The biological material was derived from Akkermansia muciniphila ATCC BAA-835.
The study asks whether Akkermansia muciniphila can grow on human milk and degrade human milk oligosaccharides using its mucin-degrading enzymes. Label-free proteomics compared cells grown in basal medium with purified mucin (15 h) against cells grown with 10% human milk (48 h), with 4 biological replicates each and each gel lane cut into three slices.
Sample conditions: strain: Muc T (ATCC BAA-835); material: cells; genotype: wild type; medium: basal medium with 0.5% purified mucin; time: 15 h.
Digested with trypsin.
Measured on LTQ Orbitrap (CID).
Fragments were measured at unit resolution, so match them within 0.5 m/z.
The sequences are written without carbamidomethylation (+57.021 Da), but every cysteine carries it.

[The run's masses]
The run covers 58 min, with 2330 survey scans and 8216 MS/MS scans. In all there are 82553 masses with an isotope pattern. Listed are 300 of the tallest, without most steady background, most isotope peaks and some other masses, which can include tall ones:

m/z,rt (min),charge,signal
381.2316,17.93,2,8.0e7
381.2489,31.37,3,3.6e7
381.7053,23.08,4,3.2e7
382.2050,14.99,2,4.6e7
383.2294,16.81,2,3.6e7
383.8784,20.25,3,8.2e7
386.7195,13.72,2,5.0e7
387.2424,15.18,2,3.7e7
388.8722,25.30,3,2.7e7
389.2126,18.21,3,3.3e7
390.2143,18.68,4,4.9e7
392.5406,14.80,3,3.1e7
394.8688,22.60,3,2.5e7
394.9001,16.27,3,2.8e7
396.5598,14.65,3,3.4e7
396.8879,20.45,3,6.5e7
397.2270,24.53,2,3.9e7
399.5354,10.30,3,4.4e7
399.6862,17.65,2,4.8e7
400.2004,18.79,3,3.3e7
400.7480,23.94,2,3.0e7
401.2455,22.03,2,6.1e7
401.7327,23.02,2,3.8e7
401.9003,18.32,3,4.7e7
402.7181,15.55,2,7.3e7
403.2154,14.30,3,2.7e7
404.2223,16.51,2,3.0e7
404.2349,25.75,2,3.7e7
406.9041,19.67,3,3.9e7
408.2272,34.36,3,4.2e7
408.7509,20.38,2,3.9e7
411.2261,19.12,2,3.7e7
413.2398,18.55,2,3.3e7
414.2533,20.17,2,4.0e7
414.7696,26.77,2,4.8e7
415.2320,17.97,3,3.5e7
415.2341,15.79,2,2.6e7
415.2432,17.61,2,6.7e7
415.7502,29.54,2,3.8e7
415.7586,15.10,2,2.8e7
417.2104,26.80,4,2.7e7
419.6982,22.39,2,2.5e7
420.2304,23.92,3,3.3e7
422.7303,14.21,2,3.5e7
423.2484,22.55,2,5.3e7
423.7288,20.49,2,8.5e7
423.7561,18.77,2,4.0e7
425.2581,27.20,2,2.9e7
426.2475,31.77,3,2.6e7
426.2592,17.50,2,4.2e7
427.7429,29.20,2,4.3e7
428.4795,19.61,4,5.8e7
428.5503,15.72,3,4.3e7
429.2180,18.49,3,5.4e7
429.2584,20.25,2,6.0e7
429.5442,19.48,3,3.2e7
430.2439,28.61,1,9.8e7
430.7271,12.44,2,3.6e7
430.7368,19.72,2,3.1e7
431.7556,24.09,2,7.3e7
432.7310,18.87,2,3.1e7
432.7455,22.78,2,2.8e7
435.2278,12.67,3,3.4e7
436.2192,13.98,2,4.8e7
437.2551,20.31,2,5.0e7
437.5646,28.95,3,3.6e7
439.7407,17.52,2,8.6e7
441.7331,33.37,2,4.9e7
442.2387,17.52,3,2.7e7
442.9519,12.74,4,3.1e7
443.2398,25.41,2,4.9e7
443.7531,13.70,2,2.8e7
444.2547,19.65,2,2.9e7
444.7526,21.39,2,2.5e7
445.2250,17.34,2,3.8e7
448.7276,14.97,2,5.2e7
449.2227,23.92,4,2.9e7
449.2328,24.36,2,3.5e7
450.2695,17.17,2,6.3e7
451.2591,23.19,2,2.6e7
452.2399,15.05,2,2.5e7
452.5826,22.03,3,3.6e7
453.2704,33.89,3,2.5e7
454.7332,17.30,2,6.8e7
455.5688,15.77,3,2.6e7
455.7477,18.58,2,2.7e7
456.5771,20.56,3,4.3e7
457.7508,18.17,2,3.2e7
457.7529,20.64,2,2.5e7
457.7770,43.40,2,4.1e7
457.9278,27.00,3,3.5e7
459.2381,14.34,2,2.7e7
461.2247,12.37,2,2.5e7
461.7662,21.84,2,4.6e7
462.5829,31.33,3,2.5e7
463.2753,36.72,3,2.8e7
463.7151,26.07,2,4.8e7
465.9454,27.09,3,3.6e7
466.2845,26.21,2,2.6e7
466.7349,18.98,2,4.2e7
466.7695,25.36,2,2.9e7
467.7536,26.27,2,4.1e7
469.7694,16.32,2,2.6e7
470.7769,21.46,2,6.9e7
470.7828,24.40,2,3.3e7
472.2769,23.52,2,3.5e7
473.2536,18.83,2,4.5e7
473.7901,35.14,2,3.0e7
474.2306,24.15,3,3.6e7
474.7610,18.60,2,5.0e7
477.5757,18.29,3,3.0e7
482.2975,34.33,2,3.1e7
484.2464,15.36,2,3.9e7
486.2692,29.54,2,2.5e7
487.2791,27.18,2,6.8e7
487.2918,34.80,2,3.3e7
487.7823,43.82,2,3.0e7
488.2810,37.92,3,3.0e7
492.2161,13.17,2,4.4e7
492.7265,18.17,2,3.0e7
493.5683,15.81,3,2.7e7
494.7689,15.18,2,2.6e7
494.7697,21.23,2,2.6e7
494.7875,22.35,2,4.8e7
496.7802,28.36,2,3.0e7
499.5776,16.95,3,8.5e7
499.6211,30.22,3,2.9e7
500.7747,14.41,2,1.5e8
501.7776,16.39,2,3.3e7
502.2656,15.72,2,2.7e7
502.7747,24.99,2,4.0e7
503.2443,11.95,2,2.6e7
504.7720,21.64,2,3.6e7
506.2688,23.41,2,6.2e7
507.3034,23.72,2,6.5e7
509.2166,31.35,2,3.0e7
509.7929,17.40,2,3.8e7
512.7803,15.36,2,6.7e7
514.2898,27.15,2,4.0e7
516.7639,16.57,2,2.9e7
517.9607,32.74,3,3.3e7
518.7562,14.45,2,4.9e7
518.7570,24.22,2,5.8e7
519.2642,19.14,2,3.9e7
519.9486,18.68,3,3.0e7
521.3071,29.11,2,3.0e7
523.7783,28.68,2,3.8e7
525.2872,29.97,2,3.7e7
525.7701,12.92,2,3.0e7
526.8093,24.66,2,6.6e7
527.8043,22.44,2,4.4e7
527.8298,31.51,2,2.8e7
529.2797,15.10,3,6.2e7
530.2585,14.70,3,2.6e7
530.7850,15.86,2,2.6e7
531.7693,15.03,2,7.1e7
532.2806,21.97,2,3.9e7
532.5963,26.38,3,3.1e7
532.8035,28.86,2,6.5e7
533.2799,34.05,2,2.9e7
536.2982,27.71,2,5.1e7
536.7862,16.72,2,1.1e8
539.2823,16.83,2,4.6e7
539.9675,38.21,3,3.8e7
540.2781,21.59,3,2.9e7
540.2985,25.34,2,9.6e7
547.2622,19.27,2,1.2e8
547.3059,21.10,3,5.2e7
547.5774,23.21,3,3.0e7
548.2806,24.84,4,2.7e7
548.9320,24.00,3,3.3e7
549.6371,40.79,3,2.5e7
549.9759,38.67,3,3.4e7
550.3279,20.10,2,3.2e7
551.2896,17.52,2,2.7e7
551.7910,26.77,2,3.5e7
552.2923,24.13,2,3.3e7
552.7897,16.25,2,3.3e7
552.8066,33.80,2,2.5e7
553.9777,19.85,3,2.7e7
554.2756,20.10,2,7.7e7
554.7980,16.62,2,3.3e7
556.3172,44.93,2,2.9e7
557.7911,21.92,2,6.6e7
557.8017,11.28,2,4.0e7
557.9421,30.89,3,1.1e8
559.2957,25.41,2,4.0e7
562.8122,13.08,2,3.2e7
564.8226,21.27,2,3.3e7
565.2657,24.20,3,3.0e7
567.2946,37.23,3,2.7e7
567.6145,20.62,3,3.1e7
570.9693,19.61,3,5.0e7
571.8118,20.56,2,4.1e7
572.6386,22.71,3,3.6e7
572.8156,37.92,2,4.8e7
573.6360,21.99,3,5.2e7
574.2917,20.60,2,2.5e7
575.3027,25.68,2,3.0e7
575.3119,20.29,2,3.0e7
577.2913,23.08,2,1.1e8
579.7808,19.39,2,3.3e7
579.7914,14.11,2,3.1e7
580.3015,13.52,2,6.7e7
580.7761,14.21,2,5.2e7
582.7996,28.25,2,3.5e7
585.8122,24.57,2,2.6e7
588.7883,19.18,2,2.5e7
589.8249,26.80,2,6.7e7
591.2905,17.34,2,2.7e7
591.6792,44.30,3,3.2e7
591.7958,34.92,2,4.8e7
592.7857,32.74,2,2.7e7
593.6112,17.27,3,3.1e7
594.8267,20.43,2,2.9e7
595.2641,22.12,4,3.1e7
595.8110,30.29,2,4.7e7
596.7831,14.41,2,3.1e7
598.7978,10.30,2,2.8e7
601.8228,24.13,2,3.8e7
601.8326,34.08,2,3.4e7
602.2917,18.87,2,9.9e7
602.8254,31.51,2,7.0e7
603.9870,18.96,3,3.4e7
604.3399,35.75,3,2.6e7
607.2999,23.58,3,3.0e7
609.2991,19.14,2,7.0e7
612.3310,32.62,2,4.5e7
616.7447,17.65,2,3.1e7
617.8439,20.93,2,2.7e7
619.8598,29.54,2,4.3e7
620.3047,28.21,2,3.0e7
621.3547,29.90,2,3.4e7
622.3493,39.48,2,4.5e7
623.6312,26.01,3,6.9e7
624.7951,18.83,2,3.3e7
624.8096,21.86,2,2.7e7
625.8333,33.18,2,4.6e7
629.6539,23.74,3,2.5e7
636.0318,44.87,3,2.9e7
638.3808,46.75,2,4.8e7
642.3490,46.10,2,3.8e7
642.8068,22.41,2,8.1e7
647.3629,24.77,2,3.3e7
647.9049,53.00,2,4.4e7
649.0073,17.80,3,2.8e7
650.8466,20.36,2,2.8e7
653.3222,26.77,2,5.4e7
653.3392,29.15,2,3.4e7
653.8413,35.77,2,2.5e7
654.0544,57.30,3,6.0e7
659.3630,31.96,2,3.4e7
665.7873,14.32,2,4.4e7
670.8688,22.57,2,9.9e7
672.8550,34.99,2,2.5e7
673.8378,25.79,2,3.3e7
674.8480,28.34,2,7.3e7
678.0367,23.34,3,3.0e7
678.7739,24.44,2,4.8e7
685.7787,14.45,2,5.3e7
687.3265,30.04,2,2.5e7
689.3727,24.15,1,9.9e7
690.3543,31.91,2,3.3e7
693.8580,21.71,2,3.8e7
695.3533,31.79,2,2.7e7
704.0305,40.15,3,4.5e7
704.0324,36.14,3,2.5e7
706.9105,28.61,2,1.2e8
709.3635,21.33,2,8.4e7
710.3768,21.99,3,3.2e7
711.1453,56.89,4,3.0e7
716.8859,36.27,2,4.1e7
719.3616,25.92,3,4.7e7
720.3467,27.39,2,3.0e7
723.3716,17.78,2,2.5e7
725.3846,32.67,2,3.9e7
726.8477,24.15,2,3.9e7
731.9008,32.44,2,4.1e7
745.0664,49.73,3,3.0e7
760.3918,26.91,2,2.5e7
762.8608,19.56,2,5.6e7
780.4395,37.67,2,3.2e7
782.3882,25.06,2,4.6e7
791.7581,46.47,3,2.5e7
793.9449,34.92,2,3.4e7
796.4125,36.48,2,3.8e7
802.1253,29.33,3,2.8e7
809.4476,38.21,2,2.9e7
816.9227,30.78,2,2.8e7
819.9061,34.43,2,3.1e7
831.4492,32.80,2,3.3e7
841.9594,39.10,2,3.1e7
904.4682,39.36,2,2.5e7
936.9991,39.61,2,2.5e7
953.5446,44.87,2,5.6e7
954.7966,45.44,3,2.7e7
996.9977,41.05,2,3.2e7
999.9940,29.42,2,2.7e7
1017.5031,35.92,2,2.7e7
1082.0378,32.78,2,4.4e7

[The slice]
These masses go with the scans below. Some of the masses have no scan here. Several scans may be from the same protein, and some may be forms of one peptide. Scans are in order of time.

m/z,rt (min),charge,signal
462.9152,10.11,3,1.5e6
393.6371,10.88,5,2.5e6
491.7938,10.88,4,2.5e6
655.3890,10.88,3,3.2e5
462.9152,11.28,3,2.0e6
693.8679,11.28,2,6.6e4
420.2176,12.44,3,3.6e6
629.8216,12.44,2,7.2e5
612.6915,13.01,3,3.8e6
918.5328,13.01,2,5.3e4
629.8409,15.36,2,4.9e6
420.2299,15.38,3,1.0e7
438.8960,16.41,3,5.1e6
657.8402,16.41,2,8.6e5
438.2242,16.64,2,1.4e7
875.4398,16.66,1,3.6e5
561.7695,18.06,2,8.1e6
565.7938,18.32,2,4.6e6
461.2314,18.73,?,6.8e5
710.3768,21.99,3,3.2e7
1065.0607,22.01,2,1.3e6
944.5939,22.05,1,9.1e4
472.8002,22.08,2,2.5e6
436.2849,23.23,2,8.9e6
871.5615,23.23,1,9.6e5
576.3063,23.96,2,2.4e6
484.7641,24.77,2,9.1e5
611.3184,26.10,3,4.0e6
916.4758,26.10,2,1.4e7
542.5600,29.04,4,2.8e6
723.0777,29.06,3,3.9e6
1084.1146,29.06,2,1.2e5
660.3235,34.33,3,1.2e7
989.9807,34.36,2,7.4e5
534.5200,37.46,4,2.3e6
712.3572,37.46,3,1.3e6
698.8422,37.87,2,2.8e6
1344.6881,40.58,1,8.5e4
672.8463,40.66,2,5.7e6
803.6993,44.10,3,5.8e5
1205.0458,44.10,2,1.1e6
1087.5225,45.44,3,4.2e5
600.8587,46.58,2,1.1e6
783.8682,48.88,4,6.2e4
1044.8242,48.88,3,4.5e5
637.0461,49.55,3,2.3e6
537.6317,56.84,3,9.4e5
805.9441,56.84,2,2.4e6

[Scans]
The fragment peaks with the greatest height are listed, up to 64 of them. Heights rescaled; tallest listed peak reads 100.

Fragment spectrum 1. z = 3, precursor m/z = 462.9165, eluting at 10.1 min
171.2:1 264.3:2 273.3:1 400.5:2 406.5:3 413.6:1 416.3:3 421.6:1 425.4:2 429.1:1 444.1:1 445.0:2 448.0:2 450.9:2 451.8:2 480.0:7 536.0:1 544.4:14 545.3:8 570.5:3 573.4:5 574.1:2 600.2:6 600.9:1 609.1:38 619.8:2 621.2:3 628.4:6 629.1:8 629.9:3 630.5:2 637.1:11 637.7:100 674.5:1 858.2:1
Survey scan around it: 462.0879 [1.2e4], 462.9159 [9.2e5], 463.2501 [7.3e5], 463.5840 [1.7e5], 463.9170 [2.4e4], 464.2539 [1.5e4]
Fragment annotation:
y3 416.3
y7^2 480.0
y8^2 544.4
y9^2 609.1
y9^3 406.5
y10^2 637.7
y10^3 425.4
b10^2 621.2
y10-H2O^2 628.4
Possible sequences:
- LGEERQEELRK - confident
From: Translation initiation factor IF-2 (infB, B2UQQ3)

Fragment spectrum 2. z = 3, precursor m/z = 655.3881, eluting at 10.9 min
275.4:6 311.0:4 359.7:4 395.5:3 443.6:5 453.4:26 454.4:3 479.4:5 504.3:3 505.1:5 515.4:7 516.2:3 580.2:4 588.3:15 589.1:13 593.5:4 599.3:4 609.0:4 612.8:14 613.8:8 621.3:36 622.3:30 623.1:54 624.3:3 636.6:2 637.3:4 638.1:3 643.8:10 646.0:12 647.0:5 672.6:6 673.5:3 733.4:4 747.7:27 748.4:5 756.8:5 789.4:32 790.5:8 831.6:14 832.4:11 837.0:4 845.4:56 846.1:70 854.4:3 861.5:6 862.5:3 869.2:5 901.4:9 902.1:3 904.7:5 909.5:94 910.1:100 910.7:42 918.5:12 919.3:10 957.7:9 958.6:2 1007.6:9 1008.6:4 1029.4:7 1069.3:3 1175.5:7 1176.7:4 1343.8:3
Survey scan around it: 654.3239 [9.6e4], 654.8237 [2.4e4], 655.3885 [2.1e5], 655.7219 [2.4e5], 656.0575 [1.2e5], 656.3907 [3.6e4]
Fragment annotation:
y9 1007.6
y9^2 504.3
y11^2 588.3
y13 1343.8
y13^2 672.6
y17^2 869.2
y18^2 904.7
b6 621.3
b7^2 359.7
b8 789.4
b10 957.7
b10^2 479.4
b17^2 845.4
b18^2 909.5
b4 or y4-H2O 453.4
b15^2 or y15-H2O^2 747.7
b8 M+1 790.5
b10 M+1 958.6
y9 M+1 1008.6
Possible sequences:
- RAPQPAPAPAPSRPVPVKK - confident
From: Translation initiation factor IF-2 (infB, B2UQQ3)

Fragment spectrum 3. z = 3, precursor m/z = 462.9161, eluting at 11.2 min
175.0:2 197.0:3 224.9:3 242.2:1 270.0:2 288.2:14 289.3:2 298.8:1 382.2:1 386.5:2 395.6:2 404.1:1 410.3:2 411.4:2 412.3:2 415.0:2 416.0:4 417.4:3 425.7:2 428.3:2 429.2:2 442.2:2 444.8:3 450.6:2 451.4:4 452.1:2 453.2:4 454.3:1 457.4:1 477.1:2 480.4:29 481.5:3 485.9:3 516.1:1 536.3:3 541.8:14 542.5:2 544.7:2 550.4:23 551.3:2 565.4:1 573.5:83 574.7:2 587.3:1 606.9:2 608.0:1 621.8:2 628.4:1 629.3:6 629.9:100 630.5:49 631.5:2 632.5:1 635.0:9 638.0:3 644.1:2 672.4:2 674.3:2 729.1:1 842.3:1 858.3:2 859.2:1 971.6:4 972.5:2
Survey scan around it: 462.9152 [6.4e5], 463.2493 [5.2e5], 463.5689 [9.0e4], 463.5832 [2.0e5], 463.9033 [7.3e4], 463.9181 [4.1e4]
Fragment annotation:
y1 175.0
y2 288.2
y3 417.4
y6^2 416.0
y7^2 480.4
y8^2 544.7
y9^2 573.5
y10^2 629.9
b4 428.3
b8^2 485.9
b9^2 550.4
b4-H2O 410.3
Possible sequences:
- KLGEERQEELR - confident
From: Translation initiation factor IF-2 (infB, B2UQQ3)

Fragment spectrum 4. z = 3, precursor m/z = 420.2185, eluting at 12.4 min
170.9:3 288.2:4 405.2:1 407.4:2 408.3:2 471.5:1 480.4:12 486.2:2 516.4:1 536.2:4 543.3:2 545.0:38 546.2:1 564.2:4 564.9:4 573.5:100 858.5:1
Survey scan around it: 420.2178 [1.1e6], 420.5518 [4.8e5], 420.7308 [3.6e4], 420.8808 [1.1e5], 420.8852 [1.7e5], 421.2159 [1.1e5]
Relative to scan 3, this peptide measures about 128.09 Da lighter. Shared peaks include that scan's y2, y7^2, y8^2 and y9^2.
Fragment annotation:
y2 288.2
y7^2 480.4
y8^2 545.0
y9^2 573.5
b2 170.9
y9-H2O^2 564.2
Possible sequences:
- LGEERQEELR - confident
From: Translation initiation factor IF-2 (infB, B2UQQ3)

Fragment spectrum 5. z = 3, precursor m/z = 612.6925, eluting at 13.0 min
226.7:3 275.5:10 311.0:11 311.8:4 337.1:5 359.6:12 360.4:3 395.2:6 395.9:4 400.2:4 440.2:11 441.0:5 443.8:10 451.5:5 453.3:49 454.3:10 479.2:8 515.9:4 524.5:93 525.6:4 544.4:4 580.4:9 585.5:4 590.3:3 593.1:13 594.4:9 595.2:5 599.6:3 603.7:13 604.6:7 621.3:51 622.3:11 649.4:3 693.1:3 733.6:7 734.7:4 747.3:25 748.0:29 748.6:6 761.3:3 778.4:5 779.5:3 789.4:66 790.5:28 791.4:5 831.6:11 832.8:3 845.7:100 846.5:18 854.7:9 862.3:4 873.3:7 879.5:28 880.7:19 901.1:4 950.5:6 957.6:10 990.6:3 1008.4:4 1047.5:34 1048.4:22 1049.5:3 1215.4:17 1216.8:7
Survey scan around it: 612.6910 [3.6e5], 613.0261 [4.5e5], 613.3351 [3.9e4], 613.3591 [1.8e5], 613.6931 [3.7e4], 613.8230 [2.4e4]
Against scan 2, the neutral mass is about 128.09 Da lighter. Shared peaks include scan 2's b6, b7^2, b8, b10, b10^2 and b17^2. Moved by the same mass, divided by the ion's charge: scan 2's y9 to 879.5 (y8 here), y9^2 to 440.2 (y8^2 here), y11^2 to 524.5 (y10^2 here).
Fragment annotation:
y8 879.5
y8^2 440.2
y9 950.5
y10 1047.5
y10^2 524.5
b4 453.3
b5^2 275.5
b6 621.3
b6^2 311.0
b7^2 359.6
b8 789.4
b8^2 395.2
b9^2 443.8
b10 957.6
b10^2 479.2
b13^2 649.4
b15^2 747.3
b17^2 845.7
y17-H2O^2 831.6
b4 M+1 454.3
b6 M+1 622.3
b8 M+1 790.5
y8 M+1 880.7
y10 M+1 1048.4
Possible sequences:
- RAPQPAPAPAPSRPVPVK - confident
From: Translation initiation factor IF-2 (infB, B2UQQ3)

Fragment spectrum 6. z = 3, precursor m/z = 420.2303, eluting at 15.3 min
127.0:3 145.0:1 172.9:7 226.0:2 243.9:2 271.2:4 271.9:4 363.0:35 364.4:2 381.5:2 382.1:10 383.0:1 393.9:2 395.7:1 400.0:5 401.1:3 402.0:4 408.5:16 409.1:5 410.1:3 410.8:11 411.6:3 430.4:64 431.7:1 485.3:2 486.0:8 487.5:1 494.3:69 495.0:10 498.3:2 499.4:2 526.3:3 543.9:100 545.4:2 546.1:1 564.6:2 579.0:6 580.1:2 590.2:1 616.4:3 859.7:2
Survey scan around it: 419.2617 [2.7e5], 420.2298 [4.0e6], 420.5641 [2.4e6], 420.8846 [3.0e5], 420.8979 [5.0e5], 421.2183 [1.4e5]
Fragment annotation:
y5 616.4
y8^2 430.4
y9^2 494.3
y10^2 543.9
y10^3 363.0
b2 172.9
b3 271.9
b4 400.0
y9-H2O^2 485.3
b4-H2O 382.1
b4-H2O M+1 383.0
Possible sequences:
- GDVQGSVEAIRK - confident
From: Translation initiation factor IF-2 (infB, B2UQQ3)

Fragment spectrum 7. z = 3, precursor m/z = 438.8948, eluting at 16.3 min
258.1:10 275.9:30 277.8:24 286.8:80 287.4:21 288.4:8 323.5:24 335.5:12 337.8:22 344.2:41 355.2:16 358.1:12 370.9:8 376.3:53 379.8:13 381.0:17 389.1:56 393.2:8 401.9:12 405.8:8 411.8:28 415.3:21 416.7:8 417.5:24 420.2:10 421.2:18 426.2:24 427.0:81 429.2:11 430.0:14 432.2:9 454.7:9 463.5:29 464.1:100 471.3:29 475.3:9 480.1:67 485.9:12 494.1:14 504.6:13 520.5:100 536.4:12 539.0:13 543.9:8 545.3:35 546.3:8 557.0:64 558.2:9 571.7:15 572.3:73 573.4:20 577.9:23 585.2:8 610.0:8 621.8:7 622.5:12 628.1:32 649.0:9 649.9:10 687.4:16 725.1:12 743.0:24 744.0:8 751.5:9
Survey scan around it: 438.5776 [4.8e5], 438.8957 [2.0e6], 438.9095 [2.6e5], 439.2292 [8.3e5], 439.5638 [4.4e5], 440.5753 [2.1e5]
Fragment annotation:
y3 376.3
y4 475.3
y5 572.3
y5^2 286.8
y6 687.4
y6^2 344.2
y7^2 379.8
y8^2 415.3
y9^2 464.1
y10^2 520.5
y11^2 577.9
b2 275.9
b3 389.1
b5 557.0
b6 628.1
b11^2 585.2
b5 M+1 558.2
y5 M+1 573.4
Possible sequences:
- CDLPAADPVKTK - confident
From: Translation initiation factor IF-2 (infB, B2UQQ3)

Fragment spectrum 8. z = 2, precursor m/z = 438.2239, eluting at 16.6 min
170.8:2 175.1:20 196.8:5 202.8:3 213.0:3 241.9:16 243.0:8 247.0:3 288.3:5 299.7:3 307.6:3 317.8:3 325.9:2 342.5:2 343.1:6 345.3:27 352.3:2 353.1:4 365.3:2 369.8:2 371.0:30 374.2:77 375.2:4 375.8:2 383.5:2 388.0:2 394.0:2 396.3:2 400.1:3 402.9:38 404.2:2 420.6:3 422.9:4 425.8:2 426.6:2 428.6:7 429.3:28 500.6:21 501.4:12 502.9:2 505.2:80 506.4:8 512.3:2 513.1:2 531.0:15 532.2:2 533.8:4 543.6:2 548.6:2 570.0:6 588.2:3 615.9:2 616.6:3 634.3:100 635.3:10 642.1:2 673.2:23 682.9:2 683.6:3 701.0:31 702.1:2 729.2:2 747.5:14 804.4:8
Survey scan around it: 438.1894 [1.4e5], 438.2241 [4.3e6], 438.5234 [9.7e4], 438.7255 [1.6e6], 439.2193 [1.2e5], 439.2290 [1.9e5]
Fragment annotation:
y1 175.1
y2 288.3
y3 345.3
y4 505.2
y5 634.3
y6 747.5
y6^2 374.2
y7 804.4
y7^2 402.9
b3 241.9
b4 371.0
b5 531.0
b6 588.2
b4-H2O 353.1
b5-H2O 513.1
a4 343.1
a7 673.2
precursor-H2O^2 429.3
y4 M+1 506.4
y5 M+1 635.3
Possible sequences:
- AGLECGIR - confident
From: Translation initiation factor IF-2 (infB, B2UQQ3)

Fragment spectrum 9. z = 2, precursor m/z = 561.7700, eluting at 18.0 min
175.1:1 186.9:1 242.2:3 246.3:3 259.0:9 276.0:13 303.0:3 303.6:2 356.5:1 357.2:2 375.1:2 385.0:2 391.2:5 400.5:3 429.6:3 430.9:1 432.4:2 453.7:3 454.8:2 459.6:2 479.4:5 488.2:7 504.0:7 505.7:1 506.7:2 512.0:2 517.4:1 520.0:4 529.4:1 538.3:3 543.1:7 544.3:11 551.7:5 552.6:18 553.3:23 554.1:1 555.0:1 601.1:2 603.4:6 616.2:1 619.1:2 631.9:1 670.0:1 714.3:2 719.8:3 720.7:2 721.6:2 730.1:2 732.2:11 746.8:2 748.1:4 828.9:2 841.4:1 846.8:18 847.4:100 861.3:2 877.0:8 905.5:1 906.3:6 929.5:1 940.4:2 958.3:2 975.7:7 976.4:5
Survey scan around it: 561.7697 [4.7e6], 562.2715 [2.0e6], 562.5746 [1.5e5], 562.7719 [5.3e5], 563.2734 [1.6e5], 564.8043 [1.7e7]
Fragment annotation:
y2 246.3
y3 375.1
y5 603.4
y6 732.2
y7 847.4
y8^2 488.2
b2 276.0
b3 391.2
b4 520.0
b5 619.1
b6 748.1
b7 877.0
y3-H2O 357.2
y6-H2O 714.3
b2-NH3 259.0
precursor-H2O^2 552.6
Possible sequences:
- FQDEVEEVK - confident
From: Translation initiation factor IF-2 (infB, B2UQQ3)

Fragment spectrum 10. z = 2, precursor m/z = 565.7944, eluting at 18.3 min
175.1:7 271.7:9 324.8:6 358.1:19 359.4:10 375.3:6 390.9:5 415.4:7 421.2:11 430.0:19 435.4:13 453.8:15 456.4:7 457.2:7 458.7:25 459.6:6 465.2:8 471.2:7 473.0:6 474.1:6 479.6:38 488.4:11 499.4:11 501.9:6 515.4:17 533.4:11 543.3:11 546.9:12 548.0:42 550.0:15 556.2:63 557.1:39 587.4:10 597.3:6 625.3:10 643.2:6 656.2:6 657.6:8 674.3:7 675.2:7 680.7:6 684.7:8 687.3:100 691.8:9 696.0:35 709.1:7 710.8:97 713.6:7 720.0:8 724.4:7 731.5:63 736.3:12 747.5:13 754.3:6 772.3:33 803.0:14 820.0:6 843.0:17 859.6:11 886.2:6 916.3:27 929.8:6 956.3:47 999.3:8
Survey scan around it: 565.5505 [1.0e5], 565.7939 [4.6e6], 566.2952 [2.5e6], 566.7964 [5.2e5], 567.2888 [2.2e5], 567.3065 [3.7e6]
Fragment annotation:
y1 175.1
y4 488.4
y5 587.4
y6 674.3
y7 731.5
y8 859.6
y9^2 479.6
b5 457.2
b7 643.2
b8 772.3
b10 956.3
y6-H2O 656.2
b7-H2O 625.3
b8-H2O 754.3
Possible sequences:
- GDVQGSVEAIR - confident
From: Translation initiation factor IF-2 (infB, B2UQQ3)

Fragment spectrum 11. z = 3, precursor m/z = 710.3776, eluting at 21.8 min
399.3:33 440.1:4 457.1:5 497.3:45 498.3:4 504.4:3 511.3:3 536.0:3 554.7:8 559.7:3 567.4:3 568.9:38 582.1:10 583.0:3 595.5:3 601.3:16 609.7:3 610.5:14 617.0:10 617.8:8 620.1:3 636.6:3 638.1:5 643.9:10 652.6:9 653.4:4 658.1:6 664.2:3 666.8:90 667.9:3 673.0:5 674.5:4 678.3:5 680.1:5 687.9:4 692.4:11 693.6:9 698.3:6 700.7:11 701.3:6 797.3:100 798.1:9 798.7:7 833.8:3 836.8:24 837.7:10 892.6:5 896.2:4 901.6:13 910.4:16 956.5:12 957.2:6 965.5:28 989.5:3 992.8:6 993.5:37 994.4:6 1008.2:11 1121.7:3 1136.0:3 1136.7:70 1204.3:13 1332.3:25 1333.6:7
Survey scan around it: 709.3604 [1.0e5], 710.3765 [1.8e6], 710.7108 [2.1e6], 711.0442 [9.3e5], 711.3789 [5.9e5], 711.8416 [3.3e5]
Fragment annotation:
y5 601.3
y7 797.3
y7^2 399.3
y9 993.5
y9^2 497.3
y11^2 610.5
y15^2 836.8
y16^2 901.6
y17^2 965.5
y17^3 643.9
b4 457.1
b8 910.4
b9^2 504.4
b10 1136.7
b10^2 568.9
b11^2 617.0
b12^2 666.8
y17-H2O^2 956.5
b4-NH3 440.1
y9 M+1 994.4
Possible sequences:
- AQQEPVKEPEPVPVVEEPK - confident
From: Translation initiation factor IF-2 (infB, B2UQQ3)

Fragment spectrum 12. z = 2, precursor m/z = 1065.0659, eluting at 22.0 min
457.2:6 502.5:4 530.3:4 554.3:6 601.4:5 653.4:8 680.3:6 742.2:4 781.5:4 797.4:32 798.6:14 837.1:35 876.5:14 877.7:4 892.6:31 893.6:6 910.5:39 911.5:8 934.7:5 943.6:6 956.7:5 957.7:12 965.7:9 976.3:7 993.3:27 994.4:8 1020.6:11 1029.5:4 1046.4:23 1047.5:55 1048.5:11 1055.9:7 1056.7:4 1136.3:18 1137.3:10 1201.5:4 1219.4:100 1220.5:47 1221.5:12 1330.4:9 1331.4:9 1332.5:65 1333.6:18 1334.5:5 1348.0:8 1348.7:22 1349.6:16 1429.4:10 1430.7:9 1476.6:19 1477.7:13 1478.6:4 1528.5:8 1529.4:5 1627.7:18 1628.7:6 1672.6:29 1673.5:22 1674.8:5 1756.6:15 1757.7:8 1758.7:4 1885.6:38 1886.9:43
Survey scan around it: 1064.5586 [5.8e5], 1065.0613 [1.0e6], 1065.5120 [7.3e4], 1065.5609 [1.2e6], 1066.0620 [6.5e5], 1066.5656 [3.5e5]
Same neutral mass as scan 11, in a different charge state and at about the same time. Shared peaks include that scan's b4, b8, b10, y7, y9, y15^2 and y17^2.
Fragment annotation:
y7 797.4
y9 993.3
y11 1219.4
y12 1348.7
y13 1476.6
y15 1672.6
y15^2 837.1
y17^2 965.7
y18^2 1029.5
b4 457.2
b5 554.3
b6 653.4
b8 910.5
b10 1136.3
b12 1332.5
b13 1429.4
b14 1528.5
b15 1627.7
b16 1756.6
b17 1885.6
y9-NH3 976.3
y11-H2O 1201.5
y12-H2O 1330.4
y18-H2O^2 1020.6
precursor-H2O^2 1055.9
y7 M+1 798.6
b8 M+1 911.5
y9 M+1 994.4
b10 M+1 1137.3
y11 M+1 1220.5
y12-H2O M+1 1331.4
b12 M+1 1333.6
y12 M+1 1349.6
y13 M+1 1477.7
b14 M+1 1529.4
b15 M+1 1628.7
y15 M+1 1673.5
b16 M+1 1757.7
Possible sequences:
- AQQEPVKEPEPVPVVEEPK - confident
From: Translation initiation factor IF-2 (infB, B2UQQ3)

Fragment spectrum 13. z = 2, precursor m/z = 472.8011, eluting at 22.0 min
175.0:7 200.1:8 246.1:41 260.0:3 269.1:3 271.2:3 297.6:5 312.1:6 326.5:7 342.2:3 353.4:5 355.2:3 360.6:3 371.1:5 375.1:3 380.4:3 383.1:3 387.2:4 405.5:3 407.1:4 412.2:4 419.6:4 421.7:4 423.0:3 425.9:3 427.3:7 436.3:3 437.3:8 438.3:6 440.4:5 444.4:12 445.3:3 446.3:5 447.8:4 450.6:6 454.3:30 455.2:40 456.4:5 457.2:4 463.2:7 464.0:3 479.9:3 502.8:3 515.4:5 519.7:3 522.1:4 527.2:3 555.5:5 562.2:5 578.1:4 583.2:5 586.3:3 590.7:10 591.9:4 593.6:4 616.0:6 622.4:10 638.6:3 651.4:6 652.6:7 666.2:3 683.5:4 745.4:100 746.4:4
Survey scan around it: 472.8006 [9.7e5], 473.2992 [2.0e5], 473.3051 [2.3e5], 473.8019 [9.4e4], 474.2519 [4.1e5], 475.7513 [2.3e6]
Fragment annotation:
y6 745.4
y7^2 437.3
b2 200.1
b4 444.4
b4-NH3 427.3
b4 M+1 445.3
y6 M+1 746.4
Possible sequences:
- AKPFQIIK - probable
From: Translation initiation factor IF-2 (infB, B2UQQ3)

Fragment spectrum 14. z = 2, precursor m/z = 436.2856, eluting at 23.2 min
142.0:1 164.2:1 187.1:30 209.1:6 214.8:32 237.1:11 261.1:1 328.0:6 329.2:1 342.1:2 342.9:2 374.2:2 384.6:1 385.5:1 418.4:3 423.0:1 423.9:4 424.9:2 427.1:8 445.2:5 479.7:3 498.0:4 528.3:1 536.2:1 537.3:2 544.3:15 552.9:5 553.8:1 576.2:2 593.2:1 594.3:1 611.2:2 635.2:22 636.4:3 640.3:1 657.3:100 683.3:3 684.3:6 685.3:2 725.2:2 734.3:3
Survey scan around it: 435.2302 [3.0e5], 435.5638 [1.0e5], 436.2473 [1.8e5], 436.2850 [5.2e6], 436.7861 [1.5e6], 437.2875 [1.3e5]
Fragment annotation:
y3 374.2
y4 445.2
y5 544.3
y6 657.3
b2 214.8
b3 328.0
b5 498.0
b6 611.2
b7 725.2
a2 187.1
Possible sequences:
- TIIVAINK - confident
From: Translation initiation factor IF-2 (infB, B2UQQ3)

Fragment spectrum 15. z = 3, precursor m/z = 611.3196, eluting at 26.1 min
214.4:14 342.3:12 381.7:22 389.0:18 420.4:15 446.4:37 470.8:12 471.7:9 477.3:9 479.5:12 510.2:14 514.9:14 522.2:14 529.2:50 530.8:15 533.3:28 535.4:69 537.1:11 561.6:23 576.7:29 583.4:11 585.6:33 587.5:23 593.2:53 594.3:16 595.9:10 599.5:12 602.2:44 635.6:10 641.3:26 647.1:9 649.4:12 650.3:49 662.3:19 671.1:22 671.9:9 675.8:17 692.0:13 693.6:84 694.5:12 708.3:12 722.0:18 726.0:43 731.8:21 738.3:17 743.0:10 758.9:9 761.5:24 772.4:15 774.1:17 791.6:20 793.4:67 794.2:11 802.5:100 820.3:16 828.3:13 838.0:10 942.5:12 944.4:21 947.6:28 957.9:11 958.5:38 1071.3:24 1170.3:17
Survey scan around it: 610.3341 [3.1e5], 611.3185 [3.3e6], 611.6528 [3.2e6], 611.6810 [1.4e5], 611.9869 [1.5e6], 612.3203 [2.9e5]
Fragment annotation:
y4 446.4
y5 533.3
y6 662.3
y7 761.5
y17^2 802.5
b11 958.5
b13^2 585.6
b14^2 650.3
b11-H2O^2 470.8
Possible sequences:
- VEPGTGSSATAIVESGTIR - probable
From: Translation initiation factor IF-2 (infB, B2UQQ3)

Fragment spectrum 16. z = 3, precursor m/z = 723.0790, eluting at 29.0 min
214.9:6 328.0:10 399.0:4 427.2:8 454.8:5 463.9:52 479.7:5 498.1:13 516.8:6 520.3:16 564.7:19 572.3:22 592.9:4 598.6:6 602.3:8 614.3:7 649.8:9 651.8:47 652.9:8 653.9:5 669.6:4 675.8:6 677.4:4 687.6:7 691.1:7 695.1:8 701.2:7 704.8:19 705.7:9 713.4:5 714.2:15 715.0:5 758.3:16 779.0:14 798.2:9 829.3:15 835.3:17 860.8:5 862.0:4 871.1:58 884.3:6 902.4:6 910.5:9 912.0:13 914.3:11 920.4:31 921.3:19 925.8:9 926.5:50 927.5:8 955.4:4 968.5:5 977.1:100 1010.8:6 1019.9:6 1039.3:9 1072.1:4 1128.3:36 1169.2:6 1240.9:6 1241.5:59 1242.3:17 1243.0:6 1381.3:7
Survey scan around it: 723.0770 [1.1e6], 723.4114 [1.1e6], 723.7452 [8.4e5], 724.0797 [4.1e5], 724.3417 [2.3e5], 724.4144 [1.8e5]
Against scan 7, the neutral mass is about 852.55 Da heavier. The peaks in common include scan 7's y5, y9^2 and y10^2. Moved by the same mass: scan 7's b2 to 1128.3 (b10 here), b3 to 1241.5 (b11 here).
Fragment annotation:
y5 572.3
y7 758.3
y8 829.3
y9 926.5
y9^2 463.9
y10 1039.3
y10^2 520.3
y14^2 779.0
y16^2 871.1
y17^2 920.4
y18^2 977.1
y18^3 651.8
b2 214.9
b3 328.0
b5 498.1
b10 1128.3
b10^2 564.7
b11 1241.5
b15^2 798.2
b19^2 1010.8
b4 or b8^2 427.2
y15^2 or b8-H2O 835.3
y17-NH3^2 or y17-H2O^2 912.0
y9 M+1 927.5
b11 M+1 1242.3
Possible sequences:
- TIIVAINKCDLPAADPVKTK - confident
From: Translation initiation factor IF-2 (infB, B2UQQ3)

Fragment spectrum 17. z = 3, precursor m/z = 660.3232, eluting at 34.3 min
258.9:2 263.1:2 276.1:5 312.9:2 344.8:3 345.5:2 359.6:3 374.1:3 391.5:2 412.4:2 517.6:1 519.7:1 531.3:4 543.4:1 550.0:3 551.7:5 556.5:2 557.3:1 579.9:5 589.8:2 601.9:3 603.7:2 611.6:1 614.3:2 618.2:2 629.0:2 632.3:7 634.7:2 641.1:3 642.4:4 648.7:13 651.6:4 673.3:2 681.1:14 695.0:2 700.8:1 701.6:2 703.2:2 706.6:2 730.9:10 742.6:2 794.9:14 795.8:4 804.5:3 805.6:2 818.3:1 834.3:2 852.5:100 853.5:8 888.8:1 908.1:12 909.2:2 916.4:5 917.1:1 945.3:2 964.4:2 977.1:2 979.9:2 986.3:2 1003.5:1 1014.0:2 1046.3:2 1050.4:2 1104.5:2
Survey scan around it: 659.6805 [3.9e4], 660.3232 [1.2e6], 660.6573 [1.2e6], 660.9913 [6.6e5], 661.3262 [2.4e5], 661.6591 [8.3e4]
Fragment annotation:
y7 804.5
y10^2 551.7
y12^2 681.1
y14^2 794.9
y15^2 852.5
y16^2 916.4
b2 276.1
Possible sequences:
- FQDEVEEVKAGLECGIR - confident
From: Translation initiation factor IF-2 (infB, B2UQQ3)

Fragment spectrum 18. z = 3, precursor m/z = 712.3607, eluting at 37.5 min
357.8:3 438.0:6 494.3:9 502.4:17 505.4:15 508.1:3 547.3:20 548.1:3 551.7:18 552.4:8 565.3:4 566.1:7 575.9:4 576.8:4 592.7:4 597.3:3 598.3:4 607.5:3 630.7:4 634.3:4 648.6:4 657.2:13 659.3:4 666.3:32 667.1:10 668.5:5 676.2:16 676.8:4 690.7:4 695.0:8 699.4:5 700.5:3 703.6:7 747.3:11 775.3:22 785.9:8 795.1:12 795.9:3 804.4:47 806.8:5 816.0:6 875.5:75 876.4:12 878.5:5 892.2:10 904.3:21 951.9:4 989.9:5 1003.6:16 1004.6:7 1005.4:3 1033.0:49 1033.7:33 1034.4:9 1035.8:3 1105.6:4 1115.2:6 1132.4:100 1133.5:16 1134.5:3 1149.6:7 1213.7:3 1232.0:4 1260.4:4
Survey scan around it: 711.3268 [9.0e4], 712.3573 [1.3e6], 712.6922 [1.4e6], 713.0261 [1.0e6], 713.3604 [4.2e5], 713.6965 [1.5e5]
Against scan 17, this peptide measures about 156.11 Da heavier. The peaks in common include scan 17's y7, y10^2 and y14^2.
Fragment annotation:
y4 505.4
y5 634.3
y6 747.3
y7 804.4
y8 875.5
y9 1003.6
y9^2 502.4
y10^2 551.7
y14^2 795.1
y17^2 989.9
b4 547.3
b5 676.2
b6 775.3
b7 904.3
b8 1033.7
b9 1132.4
b11^2 666.3
b12^2 695.0
b14^2 816.0
y14-H2O^2 785.9
b5-NH3 659.3
b11-H2O^2 657.2
b4 M+1 548.1
y8 M+1 876.4
y9 M+1 1004.6
b9 M+1 1133.5
Possible sequences:
- RFQDEVEEVKAGLECGIR - confident
From: Translation initiation factor IF-2 (infB, B2UQQ3)

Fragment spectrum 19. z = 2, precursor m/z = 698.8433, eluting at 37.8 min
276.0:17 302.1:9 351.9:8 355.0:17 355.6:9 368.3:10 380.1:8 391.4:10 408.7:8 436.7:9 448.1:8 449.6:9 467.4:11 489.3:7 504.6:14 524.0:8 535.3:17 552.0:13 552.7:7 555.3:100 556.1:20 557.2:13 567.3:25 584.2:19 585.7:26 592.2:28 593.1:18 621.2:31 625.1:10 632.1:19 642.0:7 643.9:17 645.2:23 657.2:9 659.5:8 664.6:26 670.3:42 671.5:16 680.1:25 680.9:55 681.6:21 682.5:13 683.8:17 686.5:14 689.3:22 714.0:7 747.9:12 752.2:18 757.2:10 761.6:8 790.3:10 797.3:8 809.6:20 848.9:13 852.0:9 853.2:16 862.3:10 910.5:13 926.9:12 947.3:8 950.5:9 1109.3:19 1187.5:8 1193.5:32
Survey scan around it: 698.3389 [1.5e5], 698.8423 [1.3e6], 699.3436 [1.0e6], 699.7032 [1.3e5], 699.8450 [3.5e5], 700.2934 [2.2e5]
Fragment annotation:
y5 535.3
y6 592.2
y7 752.2
y10 1109.3
y10^2 555.3
y11^2 621.2
b6 645.2
b8 862.3
b11 1193.5
Possible sequences:
- VGMPFICGPYAGK - confident
From: Translation initiation factor IF-2 (infB, B2UQQ3)

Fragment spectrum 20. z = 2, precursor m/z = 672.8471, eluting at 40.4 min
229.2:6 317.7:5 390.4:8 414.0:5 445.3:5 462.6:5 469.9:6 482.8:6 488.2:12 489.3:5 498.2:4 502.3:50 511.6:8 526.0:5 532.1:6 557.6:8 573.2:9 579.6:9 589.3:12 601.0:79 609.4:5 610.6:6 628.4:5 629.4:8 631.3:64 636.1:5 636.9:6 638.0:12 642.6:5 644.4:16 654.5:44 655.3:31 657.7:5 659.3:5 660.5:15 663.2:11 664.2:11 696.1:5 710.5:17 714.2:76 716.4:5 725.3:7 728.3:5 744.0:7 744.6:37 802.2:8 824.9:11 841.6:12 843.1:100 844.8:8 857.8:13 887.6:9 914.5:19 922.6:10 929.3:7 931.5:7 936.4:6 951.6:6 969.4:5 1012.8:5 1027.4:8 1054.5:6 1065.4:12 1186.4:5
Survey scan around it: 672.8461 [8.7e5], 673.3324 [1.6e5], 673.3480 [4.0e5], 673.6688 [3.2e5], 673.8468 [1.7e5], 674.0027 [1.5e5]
Fragment annotation:
y4 502.3
y5 631.3
y6 744.6
y8 914.5
b5 488.2
b6 601.0
b7 714.2
b9-H2O 922.6
a6 573.2
b5 M+1 489.3
Possible sequences:
- DAMLGLLEPETR - confident
From: Translation initiation factor IF-2 (infB, B2UQQ3)

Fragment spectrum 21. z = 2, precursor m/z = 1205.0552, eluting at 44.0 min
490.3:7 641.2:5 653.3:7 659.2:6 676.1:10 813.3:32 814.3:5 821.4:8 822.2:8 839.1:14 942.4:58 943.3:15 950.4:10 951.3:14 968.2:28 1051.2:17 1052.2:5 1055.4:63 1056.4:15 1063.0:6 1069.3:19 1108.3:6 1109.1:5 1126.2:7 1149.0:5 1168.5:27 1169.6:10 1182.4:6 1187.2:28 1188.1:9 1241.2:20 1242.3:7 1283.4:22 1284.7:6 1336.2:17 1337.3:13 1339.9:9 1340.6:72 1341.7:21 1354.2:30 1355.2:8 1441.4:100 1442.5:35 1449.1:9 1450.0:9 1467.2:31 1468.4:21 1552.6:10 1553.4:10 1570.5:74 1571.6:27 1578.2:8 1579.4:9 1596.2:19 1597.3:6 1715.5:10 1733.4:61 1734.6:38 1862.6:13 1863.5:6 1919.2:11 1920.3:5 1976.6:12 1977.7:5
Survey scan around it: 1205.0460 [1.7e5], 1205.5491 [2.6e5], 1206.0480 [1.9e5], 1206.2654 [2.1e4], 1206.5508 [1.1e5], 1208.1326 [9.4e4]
Fragment annotation:
y4 490.3
y5 653.3
y6 813.3
y7 942.4
y8 1055.4
y9 1168.5
y10 1283.4
y11 1340.6
y12 1441.4
y13 1570.5
y14 1733.4
y15 1862.6
y16 1976.6
b6 676.1
b7 839.1
b8 968.2
b9 1069.3
b10 1126.2
b11 1241.2
b12 1354.2
b13 1467.2
y13-H2O 1552.6
y14-H2O 1715.5
b6-NH3 659.2
b7-H2O 821.4
b7-NH3 822.2
b8-NH3 951.3
b9-H2O 1051.2
b10-H2O 1108.3
b12-H2O 1336.2
b14-NH3 1579.4
y6 M+1 814.3
y7 M+1 943.3
y8 M+1 1056.4
y9 M+1 1169.6
b11 M+1 1242.3
y11 M+1 1341.7
b12 M+1 1355.2
y12 M+1 1442.5
b13 M+1 1468.4
y13-H2O M+1 1553.4
y13 M+1 1571.6
y15 M+1 1863.5
y16 M+1 1977.7
Possible sequences:
- LGDFNEYETGDIIECYTLEK - probable
From: Translation initiation factor IF-2 (infB, B2UQQ3)

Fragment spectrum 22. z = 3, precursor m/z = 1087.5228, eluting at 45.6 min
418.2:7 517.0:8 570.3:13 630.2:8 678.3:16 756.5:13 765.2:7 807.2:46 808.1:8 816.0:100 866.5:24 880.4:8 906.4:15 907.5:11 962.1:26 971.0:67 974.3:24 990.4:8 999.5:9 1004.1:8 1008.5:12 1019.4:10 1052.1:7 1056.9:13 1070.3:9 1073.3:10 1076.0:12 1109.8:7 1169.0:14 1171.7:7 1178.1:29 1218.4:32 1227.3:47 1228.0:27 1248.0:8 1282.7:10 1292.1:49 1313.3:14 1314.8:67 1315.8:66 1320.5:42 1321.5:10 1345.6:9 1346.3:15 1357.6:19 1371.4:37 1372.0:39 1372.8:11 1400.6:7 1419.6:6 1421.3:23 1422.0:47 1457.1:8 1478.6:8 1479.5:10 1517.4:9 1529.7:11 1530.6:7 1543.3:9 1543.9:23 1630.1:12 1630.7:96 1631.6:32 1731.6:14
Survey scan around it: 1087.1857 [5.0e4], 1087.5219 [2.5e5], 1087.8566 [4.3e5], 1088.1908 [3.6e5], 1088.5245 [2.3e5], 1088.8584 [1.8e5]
Fragment annotation:
y3 418.2
y5 678.3
y6 807.2
y7 906.4
y8 1019.4
y11 1320.5
y12 1419.6
y14 1630.7
y15 1731.6
y15^2 866.5
y17^2 974.3
y22^2 1248.0
y24^2 1346.3
y28^2 1517.4
b6 570.3
b10 1008.5
b14 1400.6
b15 1529.7
b15^2 765.2
b16^2 816.0
b19^2 971.0
b20^2 999.5
b21^2 1056.9
b23^2 1178.1
b24^2 1227.3
b25^2 1292.1
b26^2 1357.6
b27^2 1422.0
b29^2 1543.9
b15-H2O^2 756.5
b19-H2O^2 962.1
b23-H2O^2 1169.0
b10-H2O or b20-H2O^2 990.4
b28^2 or y27-H2O^2 1479.5
y6 M+1 808.1
y7 M+1 907.5
y11 M+1 1321.5
b15 M+1 1530.6
y14 M+1 1631.6
Possible sequences:
- KVGPGMPVEITGFSETPNVGDELVEMENER - confident
From: Translation initiation factor IF-2 (infB, B2UQQ3)

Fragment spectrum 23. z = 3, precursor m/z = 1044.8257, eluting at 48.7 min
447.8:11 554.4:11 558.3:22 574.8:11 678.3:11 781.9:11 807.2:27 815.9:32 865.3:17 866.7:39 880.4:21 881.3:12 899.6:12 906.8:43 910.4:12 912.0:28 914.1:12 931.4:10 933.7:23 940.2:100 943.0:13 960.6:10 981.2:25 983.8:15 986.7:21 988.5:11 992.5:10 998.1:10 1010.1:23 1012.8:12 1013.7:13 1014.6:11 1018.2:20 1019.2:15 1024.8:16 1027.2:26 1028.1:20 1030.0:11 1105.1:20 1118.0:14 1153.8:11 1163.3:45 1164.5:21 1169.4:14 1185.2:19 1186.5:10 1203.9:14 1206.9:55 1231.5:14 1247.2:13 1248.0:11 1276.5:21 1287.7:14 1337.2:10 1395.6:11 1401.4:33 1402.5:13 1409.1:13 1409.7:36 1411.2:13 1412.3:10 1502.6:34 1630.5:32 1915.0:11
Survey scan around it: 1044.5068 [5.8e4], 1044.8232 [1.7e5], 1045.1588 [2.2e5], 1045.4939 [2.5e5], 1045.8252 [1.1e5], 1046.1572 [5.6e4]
Compared with scan 22, the neutral mass is about 128.09 Da lighter. Recurring here: that scan's y5, y6, y14, y15^2 and y22^2. Shifted by that mass, divided by the ion's charge: that scan's b10 to 880.4 (b9 here), b15 to 1401.4 (b14 here), b19^2 to 906.8 (b18^2 here), b24^2 to 1163.3 (b23^2 here).
Fragment annotation:
y5 678.3
y6 807.2
y9^2 574.8
y14 1630.5
y14^2 815.9
y15^2 866.7
y16^2 931.4
y22^2 1248.0
b9 880.4
b10 981.2
b14 1401.4
b15 1502.6
b18^2 906.8
b23^2 1163.3
y20-H2O^2 1118.0
y24-H2O^2 1337.2
b20-H2O^2 983.8
b22-H2O^2 1105.1
b9 M+1 881.3
b14 M+1 1402.5
Possible sequences:
- VGPGMPVEITGFSETPNVGDELVEMENER - probable
From: Translation initiation factor IF-2 (infB, B2UQQ3)

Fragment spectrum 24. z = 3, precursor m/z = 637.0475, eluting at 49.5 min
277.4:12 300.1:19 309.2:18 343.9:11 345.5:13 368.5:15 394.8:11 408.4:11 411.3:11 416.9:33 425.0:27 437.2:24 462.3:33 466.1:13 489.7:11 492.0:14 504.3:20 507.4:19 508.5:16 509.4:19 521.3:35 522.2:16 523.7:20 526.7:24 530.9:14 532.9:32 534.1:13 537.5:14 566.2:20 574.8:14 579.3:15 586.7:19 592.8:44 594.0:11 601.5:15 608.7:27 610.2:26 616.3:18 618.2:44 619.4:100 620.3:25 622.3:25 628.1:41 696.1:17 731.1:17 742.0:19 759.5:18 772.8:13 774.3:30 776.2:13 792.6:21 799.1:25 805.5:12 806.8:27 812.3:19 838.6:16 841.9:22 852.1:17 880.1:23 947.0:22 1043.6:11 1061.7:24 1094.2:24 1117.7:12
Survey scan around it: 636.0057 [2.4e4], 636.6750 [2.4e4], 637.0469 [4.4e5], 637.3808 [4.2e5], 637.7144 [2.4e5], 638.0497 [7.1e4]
Fragment annotation:
y8^2 425.0
y16^2 841.9
b10 1061.7
b11^2 574.8
b13^2 696.1
b7-NH3 759.5
Possible sequences:
- IINLKPPVSVSELAGMLK - unlikely
From: Translation initiation factor IF-2 (infB, B2UQQ3), if the peptide is right

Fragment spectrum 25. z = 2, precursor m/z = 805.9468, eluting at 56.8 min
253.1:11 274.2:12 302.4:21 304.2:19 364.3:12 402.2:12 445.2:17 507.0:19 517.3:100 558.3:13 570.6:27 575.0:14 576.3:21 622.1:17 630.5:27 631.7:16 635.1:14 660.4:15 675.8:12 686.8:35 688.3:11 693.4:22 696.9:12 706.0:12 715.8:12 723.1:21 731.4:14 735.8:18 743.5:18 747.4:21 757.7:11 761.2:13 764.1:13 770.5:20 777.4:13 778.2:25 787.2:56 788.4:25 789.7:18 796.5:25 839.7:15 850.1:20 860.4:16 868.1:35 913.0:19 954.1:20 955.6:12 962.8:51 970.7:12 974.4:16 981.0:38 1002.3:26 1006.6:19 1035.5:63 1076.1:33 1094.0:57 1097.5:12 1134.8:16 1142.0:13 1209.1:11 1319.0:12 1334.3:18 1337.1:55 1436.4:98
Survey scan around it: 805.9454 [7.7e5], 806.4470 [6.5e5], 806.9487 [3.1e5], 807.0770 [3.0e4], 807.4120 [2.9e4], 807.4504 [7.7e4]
Fragment annotation:
y2 274.2
y3 402.2
y4 517.3
y5 630.5
y6 743.5
y8 1035.5
y9 1134.8
b3 364.3
b5 576.3
b7 868.1
b5-H2O 558.3
Possible sequences:
- LYSIVYELIDQVR - confident
From: Translation initiation factor IF-2 (infB, B2UQQ3)

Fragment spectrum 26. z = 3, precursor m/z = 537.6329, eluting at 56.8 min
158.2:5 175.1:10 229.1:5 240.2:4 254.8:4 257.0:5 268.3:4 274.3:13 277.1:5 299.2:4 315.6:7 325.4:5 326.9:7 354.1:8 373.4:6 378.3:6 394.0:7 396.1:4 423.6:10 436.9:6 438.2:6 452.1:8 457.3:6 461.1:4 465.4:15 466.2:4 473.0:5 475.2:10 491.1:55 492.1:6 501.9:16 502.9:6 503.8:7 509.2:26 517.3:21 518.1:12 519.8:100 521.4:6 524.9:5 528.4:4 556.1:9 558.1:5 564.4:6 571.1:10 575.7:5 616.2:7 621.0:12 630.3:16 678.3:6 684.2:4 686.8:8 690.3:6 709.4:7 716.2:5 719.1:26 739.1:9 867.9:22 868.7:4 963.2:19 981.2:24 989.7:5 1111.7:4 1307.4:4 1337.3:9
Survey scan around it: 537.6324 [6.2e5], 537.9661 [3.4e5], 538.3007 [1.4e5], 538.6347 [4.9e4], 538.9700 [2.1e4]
The same neutral mass as scan 25, in a different charge state and at about the same time. Shared peaks include that scan's y2, y4 and y5.
Fragment annotation:
y1 175.1
y2 274.3
y4 517.3
y5 630.3
y5^2 315.6
y7^2 436.9
b2 277.1
b8 981.2
b8^2 491.1
b12^2 719.1
y2-NH3 257.0
y8-H2O^2 509.2
Possible sequences:
- LYSIVYELIDQVR - confident
From: Translation initiation factor IF-2 (infB, B2UQQ3)

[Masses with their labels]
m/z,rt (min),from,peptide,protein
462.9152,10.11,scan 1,LGEERQEELRK,infB
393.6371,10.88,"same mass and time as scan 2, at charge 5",RAPQPAPAPAPSRPVPVKK,infB
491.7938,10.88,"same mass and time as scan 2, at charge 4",RAPQPAPAPAPSRPVPVKK,infB
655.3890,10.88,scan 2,RAPQPAPAPAPSRPVPVKK,infB
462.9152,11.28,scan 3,KLGEERQEELR,infB
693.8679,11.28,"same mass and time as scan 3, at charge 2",KLGEERQEELR,infB
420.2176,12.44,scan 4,LGEERQEELR,infB
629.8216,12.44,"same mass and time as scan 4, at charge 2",LGEERQEELR,infB
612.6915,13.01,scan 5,RAPQPAPAPAPSRPVPVK,infB
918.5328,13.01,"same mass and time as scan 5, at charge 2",RAPQPAPAPAPSRPVPVK,infB
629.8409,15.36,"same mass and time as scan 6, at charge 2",GDVQGSVEAIRK,infB
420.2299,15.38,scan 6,GDVQGSVEAIRK,infB
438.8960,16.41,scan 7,CDLPAADPVKTK,infB
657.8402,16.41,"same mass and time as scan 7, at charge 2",CDLPAADPVKTK,infB
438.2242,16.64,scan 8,AGLECGIR,infB
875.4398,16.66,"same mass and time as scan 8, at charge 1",AGLECGIR,infB
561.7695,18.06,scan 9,FQDEVEEVK,infB
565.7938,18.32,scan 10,GDVQGSVEAIR,infB
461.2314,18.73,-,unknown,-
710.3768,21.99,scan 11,AQQEPVKEPEPVPVVEEPK,infB
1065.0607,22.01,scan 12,AQQEPVKEPEPVPVVEEPK,infB
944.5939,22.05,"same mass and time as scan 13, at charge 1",AKPFQIIK,infB
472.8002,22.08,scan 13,AKPFQIIK,infB
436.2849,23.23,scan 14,TIIVAINK,infB
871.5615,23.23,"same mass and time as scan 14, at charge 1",TIIVAINK,infB
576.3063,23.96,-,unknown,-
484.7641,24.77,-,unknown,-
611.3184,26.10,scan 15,VEPGTGSSATAIVESGTIR,infB
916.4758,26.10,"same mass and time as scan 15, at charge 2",VEPGTGSSATAIVESGTIR,infB
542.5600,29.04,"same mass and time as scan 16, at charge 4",TIIVAINKCDLPAADPVKTK,infB
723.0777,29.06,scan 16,TIIVAINKCDLPAADPVKTK,infB
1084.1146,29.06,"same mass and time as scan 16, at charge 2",TIIVAINKCDLPAADPVKTK,infB
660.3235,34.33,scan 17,FQDEVEEVKAGLECGIR,infB
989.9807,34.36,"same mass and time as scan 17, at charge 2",FQDEVEEVKAGLECGIR,infB
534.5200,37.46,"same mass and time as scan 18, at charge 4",RFQDEVEEVKAGLECGIR,infB
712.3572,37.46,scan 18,RFQDEVEEVKAGLECGIR,infB
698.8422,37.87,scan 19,VGMPFICGPYAGK,infB
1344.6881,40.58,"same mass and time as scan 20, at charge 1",DAMLGLLEPETR,infB
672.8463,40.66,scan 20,DAMLGLLEPETR,infB
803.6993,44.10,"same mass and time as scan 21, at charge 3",LGDFNEYETGDIIECYTLEK,infB
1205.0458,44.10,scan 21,LGDFNEYETGDIIECYTLEK,infB
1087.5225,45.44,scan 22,KVGPGMPVEITGFSETPNVGDELVEMENER,infB
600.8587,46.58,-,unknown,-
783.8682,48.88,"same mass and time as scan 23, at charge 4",VGPGMPVEITGFSETPNVGDELVEMENER,infB
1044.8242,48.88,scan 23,VGPGMPVEITGFSETPNVGDELVEMENER,infB
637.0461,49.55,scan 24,IINLKPPVSVSELAGMLK (only a guess),"infB, if the peptide is right"
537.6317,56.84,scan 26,LYSIVYELIDQVR,infB
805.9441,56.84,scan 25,LYSIVYELIDQVR,infB

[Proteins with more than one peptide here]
- Scans 1, 2, 3, 4, 5, 6, 7, 8, 9, 10, 11, 12, 13, 14, 15, 16, 17, 18, 19, 20, 21, 22, 23, 25 and 26: 23 peptides of Translation initiation factor IF-2 (infB, B2UQQ3). These scans cover residues 26-44, 109-116, 160-178, 286-305, 368-399, 413-442, 446-457, 490-501, 562-586 and 641-678 of its 683 residues. Scan 24 may belong here too.